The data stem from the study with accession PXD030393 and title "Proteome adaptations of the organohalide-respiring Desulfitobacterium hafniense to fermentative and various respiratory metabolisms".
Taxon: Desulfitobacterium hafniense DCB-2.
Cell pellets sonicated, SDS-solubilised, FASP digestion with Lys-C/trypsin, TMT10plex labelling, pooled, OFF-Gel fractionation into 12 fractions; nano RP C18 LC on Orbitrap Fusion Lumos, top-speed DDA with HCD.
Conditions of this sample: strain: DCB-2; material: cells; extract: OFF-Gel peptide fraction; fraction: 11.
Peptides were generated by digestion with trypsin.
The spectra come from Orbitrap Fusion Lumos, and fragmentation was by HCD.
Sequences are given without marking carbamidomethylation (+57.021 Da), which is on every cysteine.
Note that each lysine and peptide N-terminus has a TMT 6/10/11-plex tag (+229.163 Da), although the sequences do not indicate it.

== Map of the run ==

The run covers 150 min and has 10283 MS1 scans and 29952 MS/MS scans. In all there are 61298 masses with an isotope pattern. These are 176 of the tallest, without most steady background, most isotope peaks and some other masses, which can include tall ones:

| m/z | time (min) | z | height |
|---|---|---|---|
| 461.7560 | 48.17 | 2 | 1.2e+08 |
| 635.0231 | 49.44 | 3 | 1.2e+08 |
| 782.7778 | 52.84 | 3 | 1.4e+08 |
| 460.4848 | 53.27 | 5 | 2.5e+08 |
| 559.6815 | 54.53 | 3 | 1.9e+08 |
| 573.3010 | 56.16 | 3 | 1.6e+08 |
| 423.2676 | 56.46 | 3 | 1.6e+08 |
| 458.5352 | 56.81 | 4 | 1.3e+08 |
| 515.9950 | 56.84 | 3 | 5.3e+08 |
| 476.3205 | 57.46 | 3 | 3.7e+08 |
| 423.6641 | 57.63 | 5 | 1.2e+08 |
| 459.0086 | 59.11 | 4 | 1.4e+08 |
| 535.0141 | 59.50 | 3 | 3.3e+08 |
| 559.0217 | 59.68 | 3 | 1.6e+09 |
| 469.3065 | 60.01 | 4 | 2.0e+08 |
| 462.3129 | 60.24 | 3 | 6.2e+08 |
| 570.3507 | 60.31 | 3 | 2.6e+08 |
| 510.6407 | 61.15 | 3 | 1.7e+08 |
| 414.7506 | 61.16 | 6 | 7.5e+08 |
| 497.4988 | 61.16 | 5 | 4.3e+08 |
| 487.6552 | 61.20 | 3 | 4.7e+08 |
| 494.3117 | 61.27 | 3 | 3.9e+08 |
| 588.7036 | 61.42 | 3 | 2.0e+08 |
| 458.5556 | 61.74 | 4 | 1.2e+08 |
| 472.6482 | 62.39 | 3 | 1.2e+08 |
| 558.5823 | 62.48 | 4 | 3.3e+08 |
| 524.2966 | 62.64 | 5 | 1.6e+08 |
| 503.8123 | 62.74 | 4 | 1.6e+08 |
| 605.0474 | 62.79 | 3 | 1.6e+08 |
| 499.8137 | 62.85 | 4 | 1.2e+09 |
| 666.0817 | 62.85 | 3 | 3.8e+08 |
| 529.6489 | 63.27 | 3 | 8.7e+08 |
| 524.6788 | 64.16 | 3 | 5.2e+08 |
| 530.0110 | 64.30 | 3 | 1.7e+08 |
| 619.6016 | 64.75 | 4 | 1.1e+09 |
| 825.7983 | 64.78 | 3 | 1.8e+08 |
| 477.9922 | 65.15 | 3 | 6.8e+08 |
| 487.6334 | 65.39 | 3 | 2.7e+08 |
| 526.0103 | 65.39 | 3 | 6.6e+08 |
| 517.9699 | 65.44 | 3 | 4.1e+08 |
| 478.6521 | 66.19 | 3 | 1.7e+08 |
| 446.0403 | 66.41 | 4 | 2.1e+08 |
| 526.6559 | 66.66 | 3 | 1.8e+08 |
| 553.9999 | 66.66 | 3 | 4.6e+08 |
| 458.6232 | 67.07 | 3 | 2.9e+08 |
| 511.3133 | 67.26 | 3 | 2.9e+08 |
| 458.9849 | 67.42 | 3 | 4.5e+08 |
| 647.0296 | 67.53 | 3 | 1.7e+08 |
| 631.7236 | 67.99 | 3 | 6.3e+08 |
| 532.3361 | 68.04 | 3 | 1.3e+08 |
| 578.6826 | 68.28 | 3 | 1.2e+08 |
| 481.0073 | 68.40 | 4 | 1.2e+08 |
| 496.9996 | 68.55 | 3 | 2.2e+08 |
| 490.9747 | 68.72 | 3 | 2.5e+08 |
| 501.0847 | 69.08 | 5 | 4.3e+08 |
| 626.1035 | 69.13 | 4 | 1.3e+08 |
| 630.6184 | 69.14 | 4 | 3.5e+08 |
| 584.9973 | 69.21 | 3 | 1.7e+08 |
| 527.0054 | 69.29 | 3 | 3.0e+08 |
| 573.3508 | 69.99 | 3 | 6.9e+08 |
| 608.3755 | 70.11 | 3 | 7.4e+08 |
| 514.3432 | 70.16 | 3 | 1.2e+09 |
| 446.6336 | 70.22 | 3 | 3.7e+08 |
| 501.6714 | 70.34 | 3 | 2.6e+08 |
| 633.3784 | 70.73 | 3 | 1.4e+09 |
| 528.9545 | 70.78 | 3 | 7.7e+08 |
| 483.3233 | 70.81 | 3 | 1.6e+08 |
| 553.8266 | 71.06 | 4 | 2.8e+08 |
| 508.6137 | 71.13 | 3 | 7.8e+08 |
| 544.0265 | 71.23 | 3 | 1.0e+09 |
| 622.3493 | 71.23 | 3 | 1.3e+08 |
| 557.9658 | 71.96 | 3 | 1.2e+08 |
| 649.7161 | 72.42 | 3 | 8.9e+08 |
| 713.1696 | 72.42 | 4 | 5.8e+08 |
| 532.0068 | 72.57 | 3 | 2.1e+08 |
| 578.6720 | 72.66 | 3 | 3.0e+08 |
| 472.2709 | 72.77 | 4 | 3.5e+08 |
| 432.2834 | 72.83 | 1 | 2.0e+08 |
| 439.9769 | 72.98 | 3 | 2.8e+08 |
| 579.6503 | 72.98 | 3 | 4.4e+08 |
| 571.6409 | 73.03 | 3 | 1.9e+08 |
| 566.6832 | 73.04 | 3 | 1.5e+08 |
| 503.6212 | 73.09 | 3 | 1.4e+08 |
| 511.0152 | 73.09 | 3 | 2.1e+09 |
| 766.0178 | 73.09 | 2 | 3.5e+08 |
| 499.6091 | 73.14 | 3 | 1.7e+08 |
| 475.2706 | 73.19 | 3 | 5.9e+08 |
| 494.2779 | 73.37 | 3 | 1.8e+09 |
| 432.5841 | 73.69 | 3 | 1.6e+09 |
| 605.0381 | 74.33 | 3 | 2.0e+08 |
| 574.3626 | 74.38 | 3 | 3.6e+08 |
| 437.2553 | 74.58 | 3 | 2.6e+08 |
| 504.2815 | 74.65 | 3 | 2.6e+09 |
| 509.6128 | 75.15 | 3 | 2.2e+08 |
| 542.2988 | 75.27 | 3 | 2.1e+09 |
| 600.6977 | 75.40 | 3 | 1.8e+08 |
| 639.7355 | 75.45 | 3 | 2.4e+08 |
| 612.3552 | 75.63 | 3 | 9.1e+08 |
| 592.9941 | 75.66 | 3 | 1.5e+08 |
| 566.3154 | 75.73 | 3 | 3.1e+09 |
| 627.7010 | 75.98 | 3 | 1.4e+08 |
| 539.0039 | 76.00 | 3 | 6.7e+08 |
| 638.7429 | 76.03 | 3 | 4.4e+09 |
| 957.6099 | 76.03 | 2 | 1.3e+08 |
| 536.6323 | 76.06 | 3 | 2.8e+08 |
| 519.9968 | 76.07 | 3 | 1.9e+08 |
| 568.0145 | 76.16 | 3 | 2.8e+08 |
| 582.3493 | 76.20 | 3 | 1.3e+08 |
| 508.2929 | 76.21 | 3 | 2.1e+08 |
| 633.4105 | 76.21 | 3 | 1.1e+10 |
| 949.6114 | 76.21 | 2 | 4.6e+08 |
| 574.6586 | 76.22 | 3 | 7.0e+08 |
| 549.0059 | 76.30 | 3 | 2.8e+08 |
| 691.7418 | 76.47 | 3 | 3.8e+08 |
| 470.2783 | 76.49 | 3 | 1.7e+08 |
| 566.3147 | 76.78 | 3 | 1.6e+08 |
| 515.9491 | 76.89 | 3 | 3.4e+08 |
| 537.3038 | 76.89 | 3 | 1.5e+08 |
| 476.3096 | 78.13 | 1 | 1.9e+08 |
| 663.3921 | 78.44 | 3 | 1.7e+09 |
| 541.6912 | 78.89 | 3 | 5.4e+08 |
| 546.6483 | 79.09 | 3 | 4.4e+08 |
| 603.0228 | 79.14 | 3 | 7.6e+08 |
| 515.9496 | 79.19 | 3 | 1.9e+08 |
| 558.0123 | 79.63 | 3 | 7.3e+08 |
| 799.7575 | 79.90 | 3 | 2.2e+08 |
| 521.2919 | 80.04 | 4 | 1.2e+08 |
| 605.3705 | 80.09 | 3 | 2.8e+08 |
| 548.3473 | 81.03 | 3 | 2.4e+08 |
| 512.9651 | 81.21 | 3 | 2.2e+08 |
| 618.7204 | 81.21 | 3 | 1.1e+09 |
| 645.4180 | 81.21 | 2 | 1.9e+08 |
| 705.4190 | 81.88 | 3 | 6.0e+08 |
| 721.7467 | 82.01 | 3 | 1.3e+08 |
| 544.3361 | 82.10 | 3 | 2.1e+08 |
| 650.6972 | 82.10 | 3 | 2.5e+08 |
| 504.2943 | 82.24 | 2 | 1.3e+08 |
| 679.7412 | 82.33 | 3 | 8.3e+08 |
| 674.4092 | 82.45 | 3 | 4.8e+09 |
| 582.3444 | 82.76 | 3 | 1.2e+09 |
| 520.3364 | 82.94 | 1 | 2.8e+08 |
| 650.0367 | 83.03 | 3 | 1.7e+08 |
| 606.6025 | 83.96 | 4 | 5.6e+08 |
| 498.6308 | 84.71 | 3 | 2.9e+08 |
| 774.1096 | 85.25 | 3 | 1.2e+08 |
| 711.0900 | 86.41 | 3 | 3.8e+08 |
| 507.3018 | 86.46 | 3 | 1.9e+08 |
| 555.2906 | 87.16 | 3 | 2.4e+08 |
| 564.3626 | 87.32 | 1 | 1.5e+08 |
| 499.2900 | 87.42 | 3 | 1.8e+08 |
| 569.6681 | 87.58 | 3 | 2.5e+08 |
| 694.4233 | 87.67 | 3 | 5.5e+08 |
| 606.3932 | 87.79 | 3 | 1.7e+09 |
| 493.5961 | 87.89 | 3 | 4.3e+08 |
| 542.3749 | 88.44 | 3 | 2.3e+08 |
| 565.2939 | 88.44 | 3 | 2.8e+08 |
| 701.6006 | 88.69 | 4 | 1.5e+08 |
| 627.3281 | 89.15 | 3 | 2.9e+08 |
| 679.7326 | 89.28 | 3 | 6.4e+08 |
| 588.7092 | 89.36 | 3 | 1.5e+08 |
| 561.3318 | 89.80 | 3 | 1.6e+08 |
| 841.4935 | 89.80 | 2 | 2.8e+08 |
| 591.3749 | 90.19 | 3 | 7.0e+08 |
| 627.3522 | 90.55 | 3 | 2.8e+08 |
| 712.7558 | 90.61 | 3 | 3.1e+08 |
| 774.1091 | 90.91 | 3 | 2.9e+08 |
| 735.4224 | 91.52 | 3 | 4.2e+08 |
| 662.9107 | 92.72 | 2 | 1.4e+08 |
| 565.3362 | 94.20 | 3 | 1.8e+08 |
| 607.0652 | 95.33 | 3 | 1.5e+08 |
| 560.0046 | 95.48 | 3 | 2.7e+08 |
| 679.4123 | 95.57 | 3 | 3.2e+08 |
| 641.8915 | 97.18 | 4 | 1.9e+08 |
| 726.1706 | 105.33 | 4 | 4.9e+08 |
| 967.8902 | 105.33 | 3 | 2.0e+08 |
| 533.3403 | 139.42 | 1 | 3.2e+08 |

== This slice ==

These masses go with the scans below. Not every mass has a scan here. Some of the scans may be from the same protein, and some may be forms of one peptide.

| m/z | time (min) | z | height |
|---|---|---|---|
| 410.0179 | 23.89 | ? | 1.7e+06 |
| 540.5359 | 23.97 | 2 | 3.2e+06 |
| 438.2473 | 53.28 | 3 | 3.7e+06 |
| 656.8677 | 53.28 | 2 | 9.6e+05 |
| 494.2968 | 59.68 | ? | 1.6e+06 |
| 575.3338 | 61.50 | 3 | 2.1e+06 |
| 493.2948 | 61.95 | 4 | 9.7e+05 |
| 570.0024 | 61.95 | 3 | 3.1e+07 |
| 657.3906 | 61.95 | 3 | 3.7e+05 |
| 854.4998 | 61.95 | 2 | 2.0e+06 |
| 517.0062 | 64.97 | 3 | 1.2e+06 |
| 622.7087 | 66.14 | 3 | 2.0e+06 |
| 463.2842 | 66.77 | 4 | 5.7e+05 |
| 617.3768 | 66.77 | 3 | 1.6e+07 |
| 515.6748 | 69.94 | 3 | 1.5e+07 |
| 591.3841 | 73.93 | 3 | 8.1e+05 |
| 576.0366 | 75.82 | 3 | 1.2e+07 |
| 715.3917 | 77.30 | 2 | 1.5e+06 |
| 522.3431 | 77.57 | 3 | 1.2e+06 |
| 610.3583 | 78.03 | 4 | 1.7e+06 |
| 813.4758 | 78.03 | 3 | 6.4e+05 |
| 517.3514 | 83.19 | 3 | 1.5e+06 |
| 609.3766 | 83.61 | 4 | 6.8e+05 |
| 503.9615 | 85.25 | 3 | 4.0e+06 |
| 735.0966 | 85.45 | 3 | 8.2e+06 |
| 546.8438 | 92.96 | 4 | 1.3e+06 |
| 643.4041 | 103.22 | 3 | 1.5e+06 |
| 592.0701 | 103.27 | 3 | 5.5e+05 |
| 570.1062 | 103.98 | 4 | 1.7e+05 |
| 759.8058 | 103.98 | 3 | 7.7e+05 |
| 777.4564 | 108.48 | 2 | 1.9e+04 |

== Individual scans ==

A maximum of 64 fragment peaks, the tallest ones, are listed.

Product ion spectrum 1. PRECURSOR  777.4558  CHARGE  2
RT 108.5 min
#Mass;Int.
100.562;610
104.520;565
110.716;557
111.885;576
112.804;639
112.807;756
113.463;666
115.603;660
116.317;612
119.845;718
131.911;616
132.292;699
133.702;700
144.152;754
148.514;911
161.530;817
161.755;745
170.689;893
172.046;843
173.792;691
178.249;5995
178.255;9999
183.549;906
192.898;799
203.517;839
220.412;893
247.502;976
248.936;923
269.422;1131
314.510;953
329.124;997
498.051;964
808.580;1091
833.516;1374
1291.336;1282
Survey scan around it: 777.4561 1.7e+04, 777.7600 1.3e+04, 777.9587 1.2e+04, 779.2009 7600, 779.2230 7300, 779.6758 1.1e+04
Best hit: no confident match

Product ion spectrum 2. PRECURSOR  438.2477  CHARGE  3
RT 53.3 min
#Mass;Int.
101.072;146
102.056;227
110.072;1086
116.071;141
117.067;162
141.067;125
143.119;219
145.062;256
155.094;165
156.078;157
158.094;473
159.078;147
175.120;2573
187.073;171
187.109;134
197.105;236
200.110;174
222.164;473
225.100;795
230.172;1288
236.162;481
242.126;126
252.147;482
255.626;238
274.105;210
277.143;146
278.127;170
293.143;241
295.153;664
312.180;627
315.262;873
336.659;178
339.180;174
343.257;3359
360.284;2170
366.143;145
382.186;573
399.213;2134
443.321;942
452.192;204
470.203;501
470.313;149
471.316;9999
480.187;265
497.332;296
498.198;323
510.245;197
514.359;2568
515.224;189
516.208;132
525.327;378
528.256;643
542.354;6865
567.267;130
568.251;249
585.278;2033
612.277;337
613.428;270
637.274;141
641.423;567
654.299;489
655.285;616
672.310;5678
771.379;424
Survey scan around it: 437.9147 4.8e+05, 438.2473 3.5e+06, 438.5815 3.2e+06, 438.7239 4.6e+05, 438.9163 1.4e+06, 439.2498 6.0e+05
Best hit: LQAVSGESHR
How sure: confident
Close rivals: none
Source protein: LUD domain-containing protein (Dhaf_3084, B8G046)
Marked peaks:
101.072	Q immonium
102.056	E immonium
110.072	H immonium
117.067	internal-SG-CO
145.062	internal-SG
158.094	y1-NH3
159.078	internal-GE-CO
175.120	y1
187.073	internal-GE
187.109	internal-VS
197.105	internal-SH-CO
200.110	y3^2
225.100	internal-SH
230.172	whole tag
255.626	y4-H2O^2
274.105	internal-SGE
293.143	y5^2
295.153	y2-NH3
312.180	y2
315.262	a1
336.659	y6^2
343.257	b1
382.186	y3-NH3
399.213	y3
443.321	a2
471.316	b2
510.245	y4-H2O
514.359	a3
525.327	b3-NH3
528.256	y4
542.354	b3
567.267	y5-H2O
568.251	y5-NH3
585.278	y5
613.428	a4
641.423	b4
654.299	y6-H2O
655.285	y6-NH3
672.310	y6
771.379	y7

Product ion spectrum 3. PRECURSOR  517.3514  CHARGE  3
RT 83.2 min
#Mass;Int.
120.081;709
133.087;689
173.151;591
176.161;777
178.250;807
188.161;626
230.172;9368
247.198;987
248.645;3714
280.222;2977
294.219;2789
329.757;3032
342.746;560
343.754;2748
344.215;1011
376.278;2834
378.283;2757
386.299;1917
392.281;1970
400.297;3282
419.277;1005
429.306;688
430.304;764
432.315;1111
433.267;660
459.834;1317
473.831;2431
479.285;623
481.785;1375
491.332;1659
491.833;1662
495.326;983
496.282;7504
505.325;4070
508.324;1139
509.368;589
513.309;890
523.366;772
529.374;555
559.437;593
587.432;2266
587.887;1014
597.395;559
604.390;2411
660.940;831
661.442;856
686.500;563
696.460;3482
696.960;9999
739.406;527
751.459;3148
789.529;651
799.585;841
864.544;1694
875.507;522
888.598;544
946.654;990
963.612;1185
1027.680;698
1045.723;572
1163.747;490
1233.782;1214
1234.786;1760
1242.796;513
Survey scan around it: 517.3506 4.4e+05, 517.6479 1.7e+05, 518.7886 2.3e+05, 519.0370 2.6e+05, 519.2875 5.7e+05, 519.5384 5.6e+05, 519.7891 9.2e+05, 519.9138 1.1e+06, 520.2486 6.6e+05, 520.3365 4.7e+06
Best hit: KVLFVEK
How sure: confident
Close rivals: none
Source protein: Large ribosomal subunit protein bL21 (rplU, B8FUS3)
Marked peaks:
120.081	F immonium
230.172	whole tag
294.219	b1^2
343.754	b2^2
376.278	y1
400.297	b3^2
473.831	b4^2
505.325	y2
523.366	b5^2
559.437	a1
587.432	b1
587.887	b6^2
604.390	y3
686.500	b2
751.459	y4
799.585	b3
864.544	y5
946.654	b4
963.612	y6
1045.723	b5

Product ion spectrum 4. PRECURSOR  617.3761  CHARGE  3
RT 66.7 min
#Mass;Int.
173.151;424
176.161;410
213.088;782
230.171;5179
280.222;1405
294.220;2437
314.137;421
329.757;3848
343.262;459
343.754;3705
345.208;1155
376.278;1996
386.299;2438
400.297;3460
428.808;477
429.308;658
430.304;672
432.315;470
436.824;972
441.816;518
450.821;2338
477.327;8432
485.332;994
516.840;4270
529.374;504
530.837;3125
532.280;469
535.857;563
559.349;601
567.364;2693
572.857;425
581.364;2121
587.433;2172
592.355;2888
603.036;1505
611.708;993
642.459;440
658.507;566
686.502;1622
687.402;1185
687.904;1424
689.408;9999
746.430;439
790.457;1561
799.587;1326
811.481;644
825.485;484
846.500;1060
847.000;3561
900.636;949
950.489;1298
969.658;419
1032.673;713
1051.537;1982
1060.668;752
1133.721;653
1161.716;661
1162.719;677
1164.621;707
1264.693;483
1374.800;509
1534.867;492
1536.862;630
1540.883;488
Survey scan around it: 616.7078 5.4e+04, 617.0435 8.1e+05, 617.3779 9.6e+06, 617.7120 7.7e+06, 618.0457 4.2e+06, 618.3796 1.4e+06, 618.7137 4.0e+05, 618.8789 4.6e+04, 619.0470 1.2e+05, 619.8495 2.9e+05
Best hit: KVITCTPDTK
How sure: confident
Close rivals: none
Source protein: CBS domain containing protein (Dhaf_4941, B8G0J8)
Marked peaks:
213.088	internal-PD
230.171	whole tag
294.220	b1^2
314.137	internal-TPD
343.754	b2^2
345.208	y4^2
376.278	y1
400.297	b3^2
441.816	b4-H2O^2
450.821	b4^2
477.327	y2
530.837	b5^2
581.364	b6^2
587.433	b1
592.355	y3
611.708	parent-NH3^3
658.507	a2
686.502	b2
687.402	b8^2
687.904	b8^2 13C
689.408	y4
790.457	y5
799.587	b3
900.636	b4
950.489	y6
1032.673	a5
1051.537	y7
1060.668	b5
1133.721	a6
1161.716	b6
1162.719	b6 13C
1164.621	y8

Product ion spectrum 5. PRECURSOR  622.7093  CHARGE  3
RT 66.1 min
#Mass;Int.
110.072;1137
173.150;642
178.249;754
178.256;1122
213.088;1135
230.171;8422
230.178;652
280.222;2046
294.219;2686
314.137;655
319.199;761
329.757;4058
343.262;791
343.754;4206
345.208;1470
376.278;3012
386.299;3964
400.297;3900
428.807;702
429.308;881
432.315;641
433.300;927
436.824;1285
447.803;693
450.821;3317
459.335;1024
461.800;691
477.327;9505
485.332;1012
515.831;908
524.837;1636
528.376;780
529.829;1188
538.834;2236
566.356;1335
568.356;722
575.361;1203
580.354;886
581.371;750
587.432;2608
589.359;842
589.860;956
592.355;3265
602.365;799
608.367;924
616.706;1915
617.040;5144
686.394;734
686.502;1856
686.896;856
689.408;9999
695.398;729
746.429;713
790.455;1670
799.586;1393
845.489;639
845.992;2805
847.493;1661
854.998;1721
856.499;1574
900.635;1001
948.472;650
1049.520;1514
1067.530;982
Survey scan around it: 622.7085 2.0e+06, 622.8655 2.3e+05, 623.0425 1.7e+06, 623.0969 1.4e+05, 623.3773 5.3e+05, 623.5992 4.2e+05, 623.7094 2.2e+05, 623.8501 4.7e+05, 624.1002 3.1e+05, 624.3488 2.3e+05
Best hit: not identified

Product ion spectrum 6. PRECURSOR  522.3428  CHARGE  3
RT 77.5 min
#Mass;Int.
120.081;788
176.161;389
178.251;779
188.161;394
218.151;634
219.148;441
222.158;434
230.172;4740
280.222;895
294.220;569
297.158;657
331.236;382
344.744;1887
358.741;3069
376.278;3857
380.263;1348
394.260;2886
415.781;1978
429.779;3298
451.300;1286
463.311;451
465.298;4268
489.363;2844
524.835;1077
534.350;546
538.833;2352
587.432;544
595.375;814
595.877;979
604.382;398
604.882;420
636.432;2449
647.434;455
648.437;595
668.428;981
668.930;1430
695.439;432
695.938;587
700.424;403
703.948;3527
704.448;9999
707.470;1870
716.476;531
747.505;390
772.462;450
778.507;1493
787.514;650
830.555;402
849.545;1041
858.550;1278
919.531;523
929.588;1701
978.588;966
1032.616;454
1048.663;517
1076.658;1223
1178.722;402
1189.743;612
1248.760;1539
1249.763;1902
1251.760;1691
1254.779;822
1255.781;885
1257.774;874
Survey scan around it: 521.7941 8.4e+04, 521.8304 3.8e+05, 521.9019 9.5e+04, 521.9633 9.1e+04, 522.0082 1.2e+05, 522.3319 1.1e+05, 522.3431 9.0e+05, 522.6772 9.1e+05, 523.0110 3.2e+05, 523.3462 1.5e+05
Best hit: KEAAAFLK
How sure: confident
Close rivals: none
Source protein: UvrABC system protein C (uvrC, Q24WC0)
Marked peaks:
120.081	F immonium
230.172	whole tag
294.220	b1^2
358.741	b2^2
376.278	y1
394.260	b3^2
429.779	b4^2
465.298	b5^2
489.363	y2
538.833	b6^2
587.432	b1
595.375	b7^2
595.877	b7^2 13C
636.432	y3
707.470	y4
716.476	b2
778.507	y5
787.514	b3
830.555	a4
849.545	y6
858.550	b4
929.588	b5
978.588	y7
1048.663	a6
1076.658	b6
1189.743	b7

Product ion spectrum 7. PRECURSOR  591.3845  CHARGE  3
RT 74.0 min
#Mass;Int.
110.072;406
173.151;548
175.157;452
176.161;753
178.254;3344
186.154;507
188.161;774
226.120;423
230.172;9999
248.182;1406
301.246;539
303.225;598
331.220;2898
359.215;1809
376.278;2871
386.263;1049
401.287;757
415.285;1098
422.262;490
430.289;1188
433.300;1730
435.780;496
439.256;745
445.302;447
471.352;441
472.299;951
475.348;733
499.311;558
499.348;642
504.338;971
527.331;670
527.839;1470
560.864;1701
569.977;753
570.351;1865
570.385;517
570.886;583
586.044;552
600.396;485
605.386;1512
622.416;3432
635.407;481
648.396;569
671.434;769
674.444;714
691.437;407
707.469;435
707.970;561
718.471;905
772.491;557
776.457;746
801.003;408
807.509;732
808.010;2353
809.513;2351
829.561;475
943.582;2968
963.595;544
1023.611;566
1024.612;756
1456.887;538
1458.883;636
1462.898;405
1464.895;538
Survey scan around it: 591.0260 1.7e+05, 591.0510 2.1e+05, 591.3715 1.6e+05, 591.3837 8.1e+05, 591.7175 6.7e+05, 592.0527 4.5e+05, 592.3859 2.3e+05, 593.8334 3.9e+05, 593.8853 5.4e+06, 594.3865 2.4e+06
Best hit: EIKPQLTAGK
How sure: likely
Close rivals: none
Marked peaks:
230.172	whole tag
331.220	a1
359.215	b1
376.278	y1
415.285	b3^2
433.300	y2
472.299	b2
504.338	y3
527.839	b5^2
605.386	y4
707.469	y9^2
707.970	y9^2 13C
718.471	y5
829.561	b3
943.582	y7

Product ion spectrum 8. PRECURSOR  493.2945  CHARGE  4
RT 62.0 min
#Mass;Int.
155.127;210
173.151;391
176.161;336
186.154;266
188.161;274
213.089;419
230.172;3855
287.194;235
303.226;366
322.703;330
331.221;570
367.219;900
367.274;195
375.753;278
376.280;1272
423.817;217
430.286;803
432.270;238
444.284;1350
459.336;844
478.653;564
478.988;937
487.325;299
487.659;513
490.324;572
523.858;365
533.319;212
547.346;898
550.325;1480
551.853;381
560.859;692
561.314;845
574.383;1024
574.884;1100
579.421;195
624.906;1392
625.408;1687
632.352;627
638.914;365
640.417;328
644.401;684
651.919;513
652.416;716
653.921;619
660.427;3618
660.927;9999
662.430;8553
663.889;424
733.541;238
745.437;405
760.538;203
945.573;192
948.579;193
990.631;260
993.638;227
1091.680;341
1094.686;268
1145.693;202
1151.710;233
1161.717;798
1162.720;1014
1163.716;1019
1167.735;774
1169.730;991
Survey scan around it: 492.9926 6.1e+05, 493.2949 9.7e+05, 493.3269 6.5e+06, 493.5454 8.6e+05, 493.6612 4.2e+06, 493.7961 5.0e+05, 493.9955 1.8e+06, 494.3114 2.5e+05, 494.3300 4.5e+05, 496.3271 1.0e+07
Best hit: KYHPDINPGNK
How sure: probable
Close rivals: none
Source protein: Chaperone DnaJ domain protein (Dhaf_2533, B8FUE6)
Marked peaks:
230.172	whole tag
322.703	y4^2
367.219	b5^3
375.753	b2^2
376.280	y1
444.284	b3^2
490.324	y2
547.346	y3
550.325	b5^2
644.401	y4
663.889	b7^2

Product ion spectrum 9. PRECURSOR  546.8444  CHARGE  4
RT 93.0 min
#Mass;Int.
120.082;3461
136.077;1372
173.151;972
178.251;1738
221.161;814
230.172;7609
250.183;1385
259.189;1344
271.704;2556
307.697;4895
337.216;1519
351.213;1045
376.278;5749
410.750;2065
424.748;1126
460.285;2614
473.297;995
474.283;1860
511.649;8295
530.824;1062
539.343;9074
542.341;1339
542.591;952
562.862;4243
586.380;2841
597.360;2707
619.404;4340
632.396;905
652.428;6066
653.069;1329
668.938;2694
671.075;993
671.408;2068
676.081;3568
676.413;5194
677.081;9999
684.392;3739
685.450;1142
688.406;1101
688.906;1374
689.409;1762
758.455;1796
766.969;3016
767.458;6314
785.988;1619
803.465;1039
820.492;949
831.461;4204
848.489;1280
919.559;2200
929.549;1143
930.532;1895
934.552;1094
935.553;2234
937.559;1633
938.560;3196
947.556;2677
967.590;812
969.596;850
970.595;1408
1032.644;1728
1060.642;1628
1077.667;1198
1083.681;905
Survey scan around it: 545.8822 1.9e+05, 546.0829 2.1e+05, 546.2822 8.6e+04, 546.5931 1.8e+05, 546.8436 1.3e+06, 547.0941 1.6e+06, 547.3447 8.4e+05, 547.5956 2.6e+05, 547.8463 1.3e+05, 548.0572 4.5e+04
Best hit: LRDSFVIKDLYK
How sure: confident
Close rivals: none
Source protein: Electron-transferring-flavoprotein dehydrogenase (Dhaf_2774, B8FX79)
Marked peaks:
120.082	F immonium
136.077	Y immonium
230.172	whole tag
250.183	b2^2
307.697	b3^2
351.213	b4^2
376.278	y1
424.748	b5^2
473.297	internal-KD
474.283	b6^2
511.649	b9^3
530.824	b7^2
539.343	y2
542.341	parent-H2O^4
542.591	parent-NH3^4
562.862	y5^2
586.380	internal-IKD
597.360	b3-NH3
619.404	y6^2
652.428	y3
668.938	y7^2
684.392	b4-NH3
685.450	internal-VIKD
758.455	b9-NH3^2
766.969	b9^2
767.458	y4
785.988	y9^2
820.492	a5
831.461	b5-NH3
848.489	b5
919.559	a6
929.549	b6-H2O
930.532	b6-NH3
947.556	b6
1032.644	a7
1060.642	b7

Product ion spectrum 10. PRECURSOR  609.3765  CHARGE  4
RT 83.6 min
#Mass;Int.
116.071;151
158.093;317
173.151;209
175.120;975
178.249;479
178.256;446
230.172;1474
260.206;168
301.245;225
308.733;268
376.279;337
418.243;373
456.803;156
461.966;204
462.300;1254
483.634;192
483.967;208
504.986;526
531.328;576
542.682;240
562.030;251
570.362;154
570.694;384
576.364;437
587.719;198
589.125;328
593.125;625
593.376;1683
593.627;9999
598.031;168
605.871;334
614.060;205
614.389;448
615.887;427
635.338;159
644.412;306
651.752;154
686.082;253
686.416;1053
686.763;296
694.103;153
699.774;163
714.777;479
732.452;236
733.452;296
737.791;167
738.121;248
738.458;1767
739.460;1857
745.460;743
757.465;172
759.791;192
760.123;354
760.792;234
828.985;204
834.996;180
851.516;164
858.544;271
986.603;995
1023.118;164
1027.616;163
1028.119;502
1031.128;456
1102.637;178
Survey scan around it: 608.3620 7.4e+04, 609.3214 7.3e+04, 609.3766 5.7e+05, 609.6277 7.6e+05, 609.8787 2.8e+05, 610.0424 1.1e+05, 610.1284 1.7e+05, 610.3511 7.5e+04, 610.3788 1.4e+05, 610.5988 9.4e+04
Best hit: M(+15.99)KIEKDQITILSGVR
How sure: probable
Close rivals: none
Source protein: Chorismate synthase (aroC, B8FQ92)
Marked peaks:
158.093	y1-NH3
175.120	y1
230.172	whole tag
418.243	y4
483.634	b6^3
483.967	b6^3 13C
531.328	y5
593.376	parent-CH4SO^4
644.412	y6
686.763	y14^3
745.460	y7
858.544	y8
986.603	y9

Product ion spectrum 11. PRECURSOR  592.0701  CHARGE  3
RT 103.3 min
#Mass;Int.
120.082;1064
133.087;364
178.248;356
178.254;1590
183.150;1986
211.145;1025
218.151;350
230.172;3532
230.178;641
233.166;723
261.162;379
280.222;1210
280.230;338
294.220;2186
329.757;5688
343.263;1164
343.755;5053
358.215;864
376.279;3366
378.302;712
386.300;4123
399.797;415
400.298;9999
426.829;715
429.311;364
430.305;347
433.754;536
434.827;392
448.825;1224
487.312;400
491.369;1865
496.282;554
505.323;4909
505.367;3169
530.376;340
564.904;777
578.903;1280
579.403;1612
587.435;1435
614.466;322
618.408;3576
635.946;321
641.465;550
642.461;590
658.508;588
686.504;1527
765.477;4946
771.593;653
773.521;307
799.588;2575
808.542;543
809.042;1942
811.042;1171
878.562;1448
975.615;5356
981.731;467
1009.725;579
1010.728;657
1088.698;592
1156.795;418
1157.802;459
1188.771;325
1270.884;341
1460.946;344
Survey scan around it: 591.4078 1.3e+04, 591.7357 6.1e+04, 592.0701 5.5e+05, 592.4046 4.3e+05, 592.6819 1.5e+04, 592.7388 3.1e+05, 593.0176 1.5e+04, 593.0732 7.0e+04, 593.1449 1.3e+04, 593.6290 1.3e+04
Best hit: KVLPIFLEK
How sure: confident
Close rivals: none
Source protein: Short-chain dehydrogenase/reductase SDR (Dhaf_2647, B8FW61)
Marked peaks:
120.082	F immonium
183.150	internal-LP-CO
211.145	internal-LP
230.172	whole tag
233.166	internal-IF-CO
261.162	internal-IF
294.220	b1^2
343.755	b2^2
358.215	internal-PIF
376.279	y1
400.298	b3^2
448.825	b4^2
487.312	y2-H2O
505.323	y2
505.367	b5^2
578.903	b6^2
579.403	b6^2 13C
587.435	b1
618.408	y3
658.508	a2
686.504	b2
765.477	y4
771.593	a3
799.588	b3
878.562	y5
975.615	y6
981.731	a5
1009.725	b5
1010.728	b5 13C
1088.698	y7
1156.795	b6
1157.802	b6 13C

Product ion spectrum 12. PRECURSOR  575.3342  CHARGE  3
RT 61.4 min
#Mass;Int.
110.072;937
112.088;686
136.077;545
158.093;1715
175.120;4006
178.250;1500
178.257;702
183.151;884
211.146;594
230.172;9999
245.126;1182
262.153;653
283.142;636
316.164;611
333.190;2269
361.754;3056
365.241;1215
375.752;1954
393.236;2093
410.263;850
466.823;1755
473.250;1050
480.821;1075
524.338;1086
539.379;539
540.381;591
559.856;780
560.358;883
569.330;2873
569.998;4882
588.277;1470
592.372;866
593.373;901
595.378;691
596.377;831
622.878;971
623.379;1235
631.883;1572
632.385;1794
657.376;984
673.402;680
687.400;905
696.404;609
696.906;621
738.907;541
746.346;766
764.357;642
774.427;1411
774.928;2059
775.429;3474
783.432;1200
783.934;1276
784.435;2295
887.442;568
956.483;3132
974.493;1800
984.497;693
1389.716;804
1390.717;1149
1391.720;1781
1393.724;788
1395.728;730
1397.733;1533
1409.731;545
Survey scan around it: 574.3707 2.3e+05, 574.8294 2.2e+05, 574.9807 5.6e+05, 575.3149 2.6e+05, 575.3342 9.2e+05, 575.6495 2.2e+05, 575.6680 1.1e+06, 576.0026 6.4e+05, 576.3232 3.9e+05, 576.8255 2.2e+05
Best hit: unidentified

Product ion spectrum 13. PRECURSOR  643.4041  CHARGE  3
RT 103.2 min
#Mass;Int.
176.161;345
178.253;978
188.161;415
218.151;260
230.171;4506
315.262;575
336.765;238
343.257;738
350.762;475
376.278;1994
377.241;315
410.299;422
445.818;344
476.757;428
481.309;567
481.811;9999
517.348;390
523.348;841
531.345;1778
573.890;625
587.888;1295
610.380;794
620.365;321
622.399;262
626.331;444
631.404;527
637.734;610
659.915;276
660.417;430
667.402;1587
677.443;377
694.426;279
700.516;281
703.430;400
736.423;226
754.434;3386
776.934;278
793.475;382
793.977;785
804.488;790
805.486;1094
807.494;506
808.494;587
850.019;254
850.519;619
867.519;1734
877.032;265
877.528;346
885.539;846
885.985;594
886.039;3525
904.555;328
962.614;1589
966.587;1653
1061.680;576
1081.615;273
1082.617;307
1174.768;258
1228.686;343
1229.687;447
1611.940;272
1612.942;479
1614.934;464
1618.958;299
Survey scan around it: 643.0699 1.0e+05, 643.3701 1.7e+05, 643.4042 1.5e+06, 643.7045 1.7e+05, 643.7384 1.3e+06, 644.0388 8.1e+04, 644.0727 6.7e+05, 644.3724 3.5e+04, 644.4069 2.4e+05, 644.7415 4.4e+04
Best hit: IKFDVLSGSFK
How sure: confident
Close rivals: none
Source protein: CoA-substrate-specific enzyme activase (Dhaf_2933, B8FYN3)
Marked peaks:
230.171	whole tag
315.262	a1
343.257	b1
350.762	b2^2
376.278	y1
481.811	b4^2
523.348	y2
531.345	b5^2
587.888	b6^2
610.380	y3
620.365	internal-KFD
622.399	b7-H2O^2
631.404	b7^2
659.915	b8^2
660.417	b8^2 13C
667.402	y4
694.426	b9-H2O^2
700.516	b2
703.430	b9^2
736.423	y5-H2O
754.434	y5
793.475	y10^2
867.519	y6
962.614	b4
966.587	y7
1061.680	b5
1081.615	y8
1082.617	y8 13C
1174.768	b6
1228.686	y9
1229.687	y9 13C

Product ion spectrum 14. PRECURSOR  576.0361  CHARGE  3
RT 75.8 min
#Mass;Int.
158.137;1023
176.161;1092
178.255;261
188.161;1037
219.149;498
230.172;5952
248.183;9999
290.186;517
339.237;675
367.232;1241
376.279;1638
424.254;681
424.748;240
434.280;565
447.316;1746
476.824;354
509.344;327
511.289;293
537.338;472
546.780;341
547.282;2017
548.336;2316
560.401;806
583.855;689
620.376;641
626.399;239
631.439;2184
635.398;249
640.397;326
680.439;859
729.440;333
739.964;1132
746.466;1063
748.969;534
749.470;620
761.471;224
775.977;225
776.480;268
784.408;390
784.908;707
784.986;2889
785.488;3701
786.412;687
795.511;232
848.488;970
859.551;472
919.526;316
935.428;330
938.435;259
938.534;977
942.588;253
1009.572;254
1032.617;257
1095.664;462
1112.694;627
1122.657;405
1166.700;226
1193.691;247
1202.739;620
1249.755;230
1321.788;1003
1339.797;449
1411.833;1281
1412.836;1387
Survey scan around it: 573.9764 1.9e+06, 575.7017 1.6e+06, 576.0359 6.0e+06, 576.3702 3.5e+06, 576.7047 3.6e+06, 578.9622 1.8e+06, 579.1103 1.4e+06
Best hit: no reliable match

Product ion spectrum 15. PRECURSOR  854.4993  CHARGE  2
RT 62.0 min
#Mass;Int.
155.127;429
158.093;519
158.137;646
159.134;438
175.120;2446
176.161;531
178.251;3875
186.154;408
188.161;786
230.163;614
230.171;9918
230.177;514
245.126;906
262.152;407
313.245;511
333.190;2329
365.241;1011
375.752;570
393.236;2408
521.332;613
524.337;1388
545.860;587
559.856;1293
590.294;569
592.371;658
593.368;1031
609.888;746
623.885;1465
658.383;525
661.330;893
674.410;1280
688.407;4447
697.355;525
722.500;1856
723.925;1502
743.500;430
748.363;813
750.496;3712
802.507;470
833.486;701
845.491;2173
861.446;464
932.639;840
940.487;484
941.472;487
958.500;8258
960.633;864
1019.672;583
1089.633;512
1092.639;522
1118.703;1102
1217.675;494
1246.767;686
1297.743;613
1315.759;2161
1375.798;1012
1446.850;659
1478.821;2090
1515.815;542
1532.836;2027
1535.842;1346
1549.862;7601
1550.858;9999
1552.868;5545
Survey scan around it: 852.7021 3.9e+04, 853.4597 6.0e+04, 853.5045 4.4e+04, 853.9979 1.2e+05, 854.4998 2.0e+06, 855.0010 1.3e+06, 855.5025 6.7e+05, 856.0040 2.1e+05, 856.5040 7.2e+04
Best hit: YKPLSAQEASR
How sure: confident
Close rivals: none
Source protein: CoA-substrate-specific enzyme activase (Dhaf_2933, B8FYN3)
Marked peaks:
158.093	y1-NH3
175.120	y1
230.171	whole tag
245.126	y2-NH3
262.152	y2
333.190	y3
365.241	a1
393.236	b1
524.337	b5^2
559.856	b6^2
590.294	y5
623.885	b7^2
658.383	y10^2
661.330	y6
688.407	b8^2
722.500	a2
723.925	b9^2
748.363	y7
750.496	b2
845.491	parent-H2O^2
861.446	y8
932.639	a4
940.487	y9-H2O
941.472	y9-NH3
958.500	y9
960.633	b4
1118.703	b6
1246.767	b7
1297.743	y10-H2O
1315.759	y10
1375.798	b8
1446.850	b9

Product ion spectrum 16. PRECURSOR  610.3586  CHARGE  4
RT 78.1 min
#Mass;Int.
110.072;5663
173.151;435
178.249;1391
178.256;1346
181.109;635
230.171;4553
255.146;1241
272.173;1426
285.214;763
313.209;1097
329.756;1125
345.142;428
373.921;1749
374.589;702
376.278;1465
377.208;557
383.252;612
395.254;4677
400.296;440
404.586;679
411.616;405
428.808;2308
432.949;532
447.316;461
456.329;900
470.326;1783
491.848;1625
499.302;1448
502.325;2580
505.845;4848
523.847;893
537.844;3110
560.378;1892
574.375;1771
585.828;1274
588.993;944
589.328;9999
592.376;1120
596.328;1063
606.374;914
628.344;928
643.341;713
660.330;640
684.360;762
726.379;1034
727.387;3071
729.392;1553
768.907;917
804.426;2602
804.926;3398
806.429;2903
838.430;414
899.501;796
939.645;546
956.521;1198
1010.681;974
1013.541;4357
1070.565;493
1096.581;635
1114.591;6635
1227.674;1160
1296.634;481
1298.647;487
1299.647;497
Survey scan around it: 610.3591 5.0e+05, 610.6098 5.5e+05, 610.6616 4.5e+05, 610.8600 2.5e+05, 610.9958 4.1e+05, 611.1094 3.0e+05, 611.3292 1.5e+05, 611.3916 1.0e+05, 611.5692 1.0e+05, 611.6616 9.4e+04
Best hit: KVLGM(+15.99)AHITGGGLTENIPR
How sure: confident
Close rivals: none
Source protein: Phosphoribosylformylglycinamidine cyclo-ligase (purM, B8FP03)
Marked peaks:
110.072	H immonium
230.171	whole tag
255.146	y2-NH3
272.173	y2
345.142	internal-TEN
400.296	b3^2
404.586	b7^3
428.808	b4^2
499.302	y4
502.325	b5^2
537.844	b6^2
606.374	b7^2
628.344	y5
729.392	y6
899.501	y8
939.645	b5-CH4SO
956.521	y9
1010.681	b6-CH4SO
1013.541	y10
1096.581	y11-H2O
1114.591	y11
1227.674	y12

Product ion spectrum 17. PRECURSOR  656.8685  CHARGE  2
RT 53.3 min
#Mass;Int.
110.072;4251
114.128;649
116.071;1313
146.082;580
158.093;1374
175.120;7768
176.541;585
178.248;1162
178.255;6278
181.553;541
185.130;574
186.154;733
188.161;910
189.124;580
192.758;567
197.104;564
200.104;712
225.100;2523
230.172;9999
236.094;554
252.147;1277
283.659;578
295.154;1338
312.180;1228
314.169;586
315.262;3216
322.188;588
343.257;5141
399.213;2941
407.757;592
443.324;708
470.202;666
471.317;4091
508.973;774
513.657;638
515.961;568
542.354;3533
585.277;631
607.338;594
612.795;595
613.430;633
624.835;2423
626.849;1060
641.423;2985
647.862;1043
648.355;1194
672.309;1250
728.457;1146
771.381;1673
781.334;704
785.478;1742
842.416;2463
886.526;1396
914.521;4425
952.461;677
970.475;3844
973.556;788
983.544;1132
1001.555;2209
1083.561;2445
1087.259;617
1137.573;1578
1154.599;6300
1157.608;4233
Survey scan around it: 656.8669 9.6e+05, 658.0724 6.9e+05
Same neutral mass as scan 2, in a different charge state and at about the same time. Shared peaks include scan 2's b3, b4, y1, y2, y3, y5, y6 and y7.
Best hit: LQAVSGESHR
How sure: confident
Close rivals: none
Source protein: LUD domain-containing protein (Dhaf_3084, B8G046)
Marked peaks:
110.072	H immonium
158.093	y1-NH3
175.120	y1
197.104	internal-SH-CO
200.104	internal-QA
225.100	internal-SH
230.172	whole tag
295.154	y2-NH3
312.180	y2
315.262	a1
343.257	b1
399.213	y3
443.324	a2
471.317	b2
542.354	b3
585.277	y5
613.430	a4
641.423	b4
647.862	parent-H2O^2
648.355	parent-NH3^2
672.309	y6
728.457	b5
771.381	y7
785.478	b6
842.416	y8
886.526	a7
914.521	b7
952.461	y9-H2O
970.475	y9
973.556	a8
983.544	b8-H2O
1001.555	b8

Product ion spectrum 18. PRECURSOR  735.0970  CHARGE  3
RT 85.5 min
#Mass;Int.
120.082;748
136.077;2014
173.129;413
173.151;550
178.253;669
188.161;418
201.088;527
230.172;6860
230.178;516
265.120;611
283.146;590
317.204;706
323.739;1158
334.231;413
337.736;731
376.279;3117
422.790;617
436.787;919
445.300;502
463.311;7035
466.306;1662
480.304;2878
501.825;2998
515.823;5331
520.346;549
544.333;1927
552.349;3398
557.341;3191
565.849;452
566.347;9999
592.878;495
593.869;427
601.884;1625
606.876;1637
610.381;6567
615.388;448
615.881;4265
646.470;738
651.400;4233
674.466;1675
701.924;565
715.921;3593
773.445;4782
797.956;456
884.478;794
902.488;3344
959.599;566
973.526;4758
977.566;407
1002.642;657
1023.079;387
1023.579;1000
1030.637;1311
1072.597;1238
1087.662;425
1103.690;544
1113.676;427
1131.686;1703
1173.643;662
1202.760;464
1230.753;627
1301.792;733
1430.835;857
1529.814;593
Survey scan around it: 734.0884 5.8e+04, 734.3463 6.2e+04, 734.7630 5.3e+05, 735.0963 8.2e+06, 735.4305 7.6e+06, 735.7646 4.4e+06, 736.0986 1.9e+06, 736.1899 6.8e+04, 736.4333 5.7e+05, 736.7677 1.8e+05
Best hit: SKPTSATVAEYFSK
How sure: confident
Close rivals: none
Source protein: LPXTG-motif cell wall anchor domain protein (Dhaf_4303, B8FUN8)
Marked peaks:
120.082	F immonium
136.077	Y immonium
201.088	internal-AE
230.172	whole tag
317.204	b1
337.736	b2^2
376.279	y1
436.787	b4^2
445.300	y2-H2O
463.311	y2
480.304	b5^2
515.823	b6^2
557.341	b7-H2O^2
566.347	b7^2
606.876	b8-H2O^2
610.381	y3
615.881	b8^2
646.470	a2
651.400	b9^2
674.466	b2
715.921	b10^2
773.445	y4
884.478	y5-H2O
902.488	y5
959.599	b5
973.526	y6
1002.642	a6
1030.637	b6
1072.597	y7
1103.690	a7
1113.676	b7-H2O
1131.686	b7
1173.643	y8
1202.760	a8
1230.753	b8
1301.792	b9
1430.835	b10
1529.814	y12

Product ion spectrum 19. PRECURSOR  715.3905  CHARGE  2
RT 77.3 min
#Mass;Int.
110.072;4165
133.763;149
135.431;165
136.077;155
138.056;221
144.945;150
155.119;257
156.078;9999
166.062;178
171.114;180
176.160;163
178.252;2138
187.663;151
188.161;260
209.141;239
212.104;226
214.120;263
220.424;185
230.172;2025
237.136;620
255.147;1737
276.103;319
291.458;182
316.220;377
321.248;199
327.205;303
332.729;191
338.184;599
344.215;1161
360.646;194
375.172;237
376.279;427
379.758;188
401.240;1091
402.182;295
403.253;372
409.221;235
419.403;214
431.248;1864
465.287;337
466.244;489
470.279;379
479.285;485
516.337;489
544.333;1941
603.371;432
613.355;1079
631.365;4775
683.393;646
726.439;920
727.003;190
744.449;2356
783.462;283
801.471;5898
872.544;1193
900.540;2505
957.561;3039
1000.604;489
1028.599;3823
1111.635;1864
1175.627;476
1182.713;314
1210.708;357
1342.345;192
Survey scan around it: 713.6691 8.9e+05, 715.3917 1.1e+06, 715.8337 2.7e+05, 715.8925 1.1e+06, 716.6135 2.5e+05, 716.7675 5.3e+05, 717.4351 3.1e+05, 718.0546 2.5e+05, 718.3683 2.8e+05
Best hit: NSLSIGVGAM(+15.99)VH
How sure: confident
Close rivals: none
Source protein: Electron-transferring-flavoprotein dehydrogenase (Dhaf_2774, B8FX79)
Marked peaks:
110.072	H immonium
156.078	y1
171.114	internal-IG
214.120	internal-GVG
230.172	whole tag
237.136	y2-H2O
255.147	y2
276.103	internal-GAM(+15.99)
316.220	a1
327.205	internal-IGVG
338.184	y3-CH4SO
344.215	b1
375.172	internal-VGAM(+15.99)
401.240	internal-SLSI
402.182	y3
403.253	a2
409.221	y4-CH4SO
431.248	b2
466.244	y5-CH4SO
516.337	a3
544.333	b3
603.371	a4
613.355	b4-H2O
631.365	b4
683.393	parent-CH4SO^2
726.439	b5-H2O
744.449	b5
783.462	b6-H2O
801.471	b6
872.544	a7
900.540	b7
957.561	b8
1000.604	a9
1028.599	b9
1111.635	b10-CH4SO
1175.627	b10
1210.708	b11-CH4SO

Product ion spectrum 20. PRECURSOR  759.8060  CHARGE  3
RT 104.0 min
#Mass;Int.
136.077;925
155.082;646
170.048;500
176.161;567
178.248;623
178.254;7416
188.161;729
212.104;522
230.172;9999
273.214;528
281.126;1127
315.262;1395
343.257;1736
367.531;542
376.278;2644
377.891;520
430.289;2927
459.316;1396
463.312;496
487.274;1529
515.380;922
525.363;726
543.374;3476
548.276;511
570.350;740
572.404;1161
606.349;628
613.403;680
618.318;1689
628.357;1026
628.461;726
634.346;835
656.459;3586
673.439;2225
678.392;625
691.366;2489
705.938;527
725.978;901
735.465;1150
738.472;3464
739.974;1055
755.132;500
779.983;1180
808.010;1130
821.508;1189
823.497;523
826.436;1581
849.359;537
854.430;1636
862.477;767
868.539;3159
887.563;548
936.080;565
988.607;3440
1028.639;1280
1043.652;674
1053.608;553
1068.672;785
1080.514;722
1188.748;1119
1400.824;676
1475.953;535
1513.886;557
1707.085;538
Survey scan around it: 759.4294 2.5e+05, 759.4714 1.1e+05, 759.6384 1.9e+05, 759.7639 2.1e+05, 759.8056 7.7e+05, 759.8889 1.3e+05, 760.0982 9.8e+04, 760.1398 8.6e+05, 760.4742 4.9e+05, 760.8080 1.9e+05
Best hit: LSLLPDKPGVYLM(+15.99)K
How sure: probable
Close rivals: none
Source protein: UvrABC system protein C (uvrC, Q24WC0)
Marked peaks:
136.077	Y immonium
230.172	whole tag
315.262	a1
343.257	b1
376.278	y1
430.289	b2
459.316	y2-CH4SO
515.380	a3
525.363	b3-H2O
543.374	b3
570.350	internal-PDK
572.404	y3-CH4SO
613.403	b7^2
628.461	a4
656.459	b4
735.465	y4-CH4SO
738.472	parent-CH4SO^3
739.974	b10^2
821.508	b11^2
823.497	internal-PDKPGV
868.539	b6
988.607	y7-CH4SO

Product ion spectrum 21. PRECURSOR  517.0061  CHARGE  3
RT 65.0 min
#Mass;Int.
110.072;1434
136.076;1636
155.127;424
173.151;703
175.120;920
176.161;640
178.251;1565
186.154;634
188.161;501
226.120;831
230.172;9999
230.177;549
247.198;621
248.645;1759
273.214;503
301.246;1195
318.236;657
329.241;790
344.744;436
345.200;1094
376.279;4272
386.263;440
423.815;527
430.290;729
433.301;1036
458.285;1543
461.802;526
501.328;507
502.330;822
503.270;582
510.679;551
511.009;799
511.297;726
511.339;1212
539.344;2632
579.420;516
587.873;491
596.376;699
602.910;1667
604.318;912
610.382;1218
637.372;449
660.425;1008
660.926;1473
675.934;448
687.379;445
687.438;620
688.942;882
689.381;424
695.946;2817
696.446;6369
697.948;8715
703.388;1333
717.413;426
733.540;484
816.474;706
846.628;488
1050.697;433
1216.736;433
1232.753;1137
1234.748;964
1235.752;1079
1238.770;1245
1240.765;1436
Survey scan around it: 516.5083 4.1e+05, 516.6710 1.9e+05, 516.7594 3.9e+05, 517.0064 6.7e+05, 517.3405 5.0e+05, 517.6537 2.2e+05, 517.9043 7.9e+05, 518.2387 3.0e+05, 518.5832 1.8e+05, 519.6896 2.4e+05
Best hit: DGTTVIKK
How sure: probable
Close rivals: none
Source protein: LPXTG-motif cell wall anchor domain protein (Dhaf_4303, B8FUN8)
Marked peaks:
230.172	whole tag
345.200	b1
376.279	y1
423.815	y3^2
503.270	b3
602.910	y7^2
604.318	b4
703.388	b5
733.540	y2
816.474	b6
846.628	y3

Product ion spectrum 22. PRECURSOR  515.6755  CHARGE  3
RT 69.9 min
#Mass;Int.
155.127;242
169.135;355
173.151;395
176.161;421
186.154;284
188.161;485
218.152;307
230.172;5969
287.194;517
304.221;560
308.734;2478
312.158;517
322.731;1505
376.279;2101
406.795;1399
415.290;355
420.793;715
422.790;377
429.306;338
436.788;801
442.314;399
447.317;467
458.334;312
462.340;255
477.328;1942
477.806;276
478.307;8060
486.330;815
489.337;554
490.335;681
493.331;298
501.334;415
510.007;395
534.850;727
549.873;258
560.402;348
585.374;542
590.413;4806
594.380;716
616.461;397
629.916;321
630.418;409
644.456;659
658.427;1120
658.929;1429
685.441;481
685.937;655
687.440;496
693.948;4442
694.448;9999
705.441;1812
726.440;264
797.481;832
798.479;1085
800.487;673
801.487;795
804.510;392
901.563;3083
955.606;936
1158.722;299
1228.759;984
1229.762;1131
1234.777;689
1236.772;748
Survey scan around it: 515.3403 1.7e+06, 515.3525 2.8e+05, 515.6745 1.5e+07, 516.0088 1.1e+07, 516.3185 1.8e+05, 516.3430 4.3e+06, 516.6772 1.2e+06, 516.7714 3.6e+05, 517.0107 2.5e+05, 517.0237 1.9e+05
Best hit: GKPVDLTK
How sure: confident
Close rivals: none
Source protein: Stage 0 sporulation protein A homolog (Dhaf_2231, B8FSQ3)
Marked peaks:
230.172	whole tag
287.194	b1
312.158	internal-PVD
322.731	b2^2
376.279	y1
420.793	b4^2
477.328	y2
478.307	b5^2
534.850	b6^2
585.374	b7^2
590.413	y3
616.461	a2
629.916	y7^2
630.418	y7^2 13C
644.456	b2
705.441	y4
804.510	y5
901.563	y6
955.606	b5

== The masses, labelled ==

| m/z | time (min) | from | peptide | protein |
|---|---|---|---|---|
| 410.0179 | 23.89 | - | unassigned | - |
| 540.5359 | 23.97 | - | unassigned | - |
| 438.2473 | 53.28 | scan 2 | LQAVSGESHR | LUD domain-containing protein (B8G046) |
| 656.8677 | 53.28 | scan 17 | LQAVSGESHR | LUD domain-containing protein (B8G046) |
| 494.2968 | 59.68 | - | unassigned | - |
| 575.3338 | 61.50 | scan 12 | unassigned | - |
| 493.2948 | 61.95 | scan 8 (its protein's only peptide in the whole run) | KYHPDINPGNK | Chaperone DnaJ domain protein (B8FUE6) (rests on one peptide) |
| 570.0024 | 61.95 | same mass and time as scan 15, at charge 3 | YKPLSAQEASR | CoA-substrate-specific enzyme activase (B8FYN3) |
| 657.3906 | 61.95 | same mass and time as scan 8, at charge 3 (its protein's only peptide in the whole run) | KYHPDINPGNK | Chaperone DnaJ domain protein (B8FUE6) (rests on one peptide) |
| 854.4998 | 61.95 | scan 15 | YKPLSAQEASR | CoA-substrate-specific enzyme activase (B8FYN3) |
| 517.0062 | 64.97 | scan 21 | DGTTVIKK | LPXTG-motif cell wall anchor domain protein (B8FUN8) |
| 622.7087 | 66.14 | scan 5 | unassigned | - |
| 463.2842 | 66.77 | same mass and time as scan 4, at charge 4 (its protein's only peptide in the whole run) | KVITCTPDTK | CBS domain containing protein (B8G0J8) (rests on one peptide) |
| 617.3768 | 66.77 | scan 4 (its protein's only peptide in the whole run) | KVITCTPDTK | CBS domain containing protein (B8G0J8) (rests on one peptide) |
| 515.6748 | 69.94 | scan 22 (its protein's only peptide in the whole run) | GKPVDLTK | Stage 0 sporulation protein A homolog (B8FSQ3) (rests on one peptide) |
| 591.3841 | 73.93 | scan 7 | EIKPQLTAGK (uncertain) | - |
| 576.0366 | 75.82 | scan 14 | unassigned | - |
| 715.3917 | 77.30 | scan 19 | NSLSIGVGAM(+15.99)VH | Electron-transferring-flavoprotein dehydrogenase (B8FX79) |
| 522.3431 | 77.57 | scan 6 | KEAAAFLK | uvrC |
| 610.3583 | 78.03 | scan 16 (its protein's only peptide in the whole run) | KVLGM(+15.99)AHITGGGLTENIPR | purM (rests on one peptide) |
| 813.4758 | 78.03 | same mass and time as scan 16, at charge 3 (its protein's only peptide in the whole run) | KVLGM(+15.99)AHITGGGLTENIPR | purM (rests on one peptide) |
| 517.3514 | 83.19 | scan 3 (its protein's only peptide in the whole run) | KVLFVEK | rplU (rests on one peptide) |
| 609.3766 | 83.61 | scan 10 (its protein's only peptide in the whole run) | M(+15.99)KIEKDQITILSGVR | aroC (rests on one peptide) |
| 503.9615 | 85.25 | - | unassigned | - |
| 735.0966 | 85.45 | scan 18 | SKPTSATVAEYFSK | LPXTG-motif cell wall anchor domain protein (B8FUN8) |
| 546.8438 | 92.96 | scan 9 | LRDSFVIKDLYK | Electron-transferring-flavoprotein dehydrogenase (B8FX79) |
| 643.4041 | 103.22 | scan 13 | IKFDVLSGSFK | CoA-substrate-specific enzyme activase (B8FYN3) |
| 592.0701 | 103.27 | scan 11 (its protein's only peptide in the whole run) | KVLPIFLEK | Short-chain dehydrogenase/reductase SDR (B8FW61) (rests on one peptide) |
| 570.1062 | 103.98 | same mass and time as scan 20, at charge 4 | LSLLPDKPGVYLM(+15.99)K | uvrC |
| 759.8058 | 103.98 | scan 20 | LSLLPDKPGVYLM(+15.99)K | uvrC |
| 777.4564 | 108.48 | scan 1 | unassigned | - |

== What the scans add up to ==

- Scans 6 and 20: 2 peptides of UvrABC system protein C (uvrC, Q24WC0). These scans cover residues 24-37 and 200-207 of its 607 residues.
- Scans 9 and 19: 2 peptides of Electron-transferring-flavoprotein dehydrogenase (Dhaf_2774, B8FX79). These scans cover residues 231-242 and 350-361 of its 430 residues.
- Scans 13 and 15: 2 peptides of CoA-substrate-specific enzyme activase (Dhaf_2933, B8FYN3). These scans cover residues 659-669 and 1265-1275 of its 1415 residues.
- Scans 18 and 21: 2 peptides of LPXTG-motif cell wall anchor domain protein (Dhaf_4303, B8FUN8). These scans cover residues 967-980 and 1191-1198 of its 2122 residues.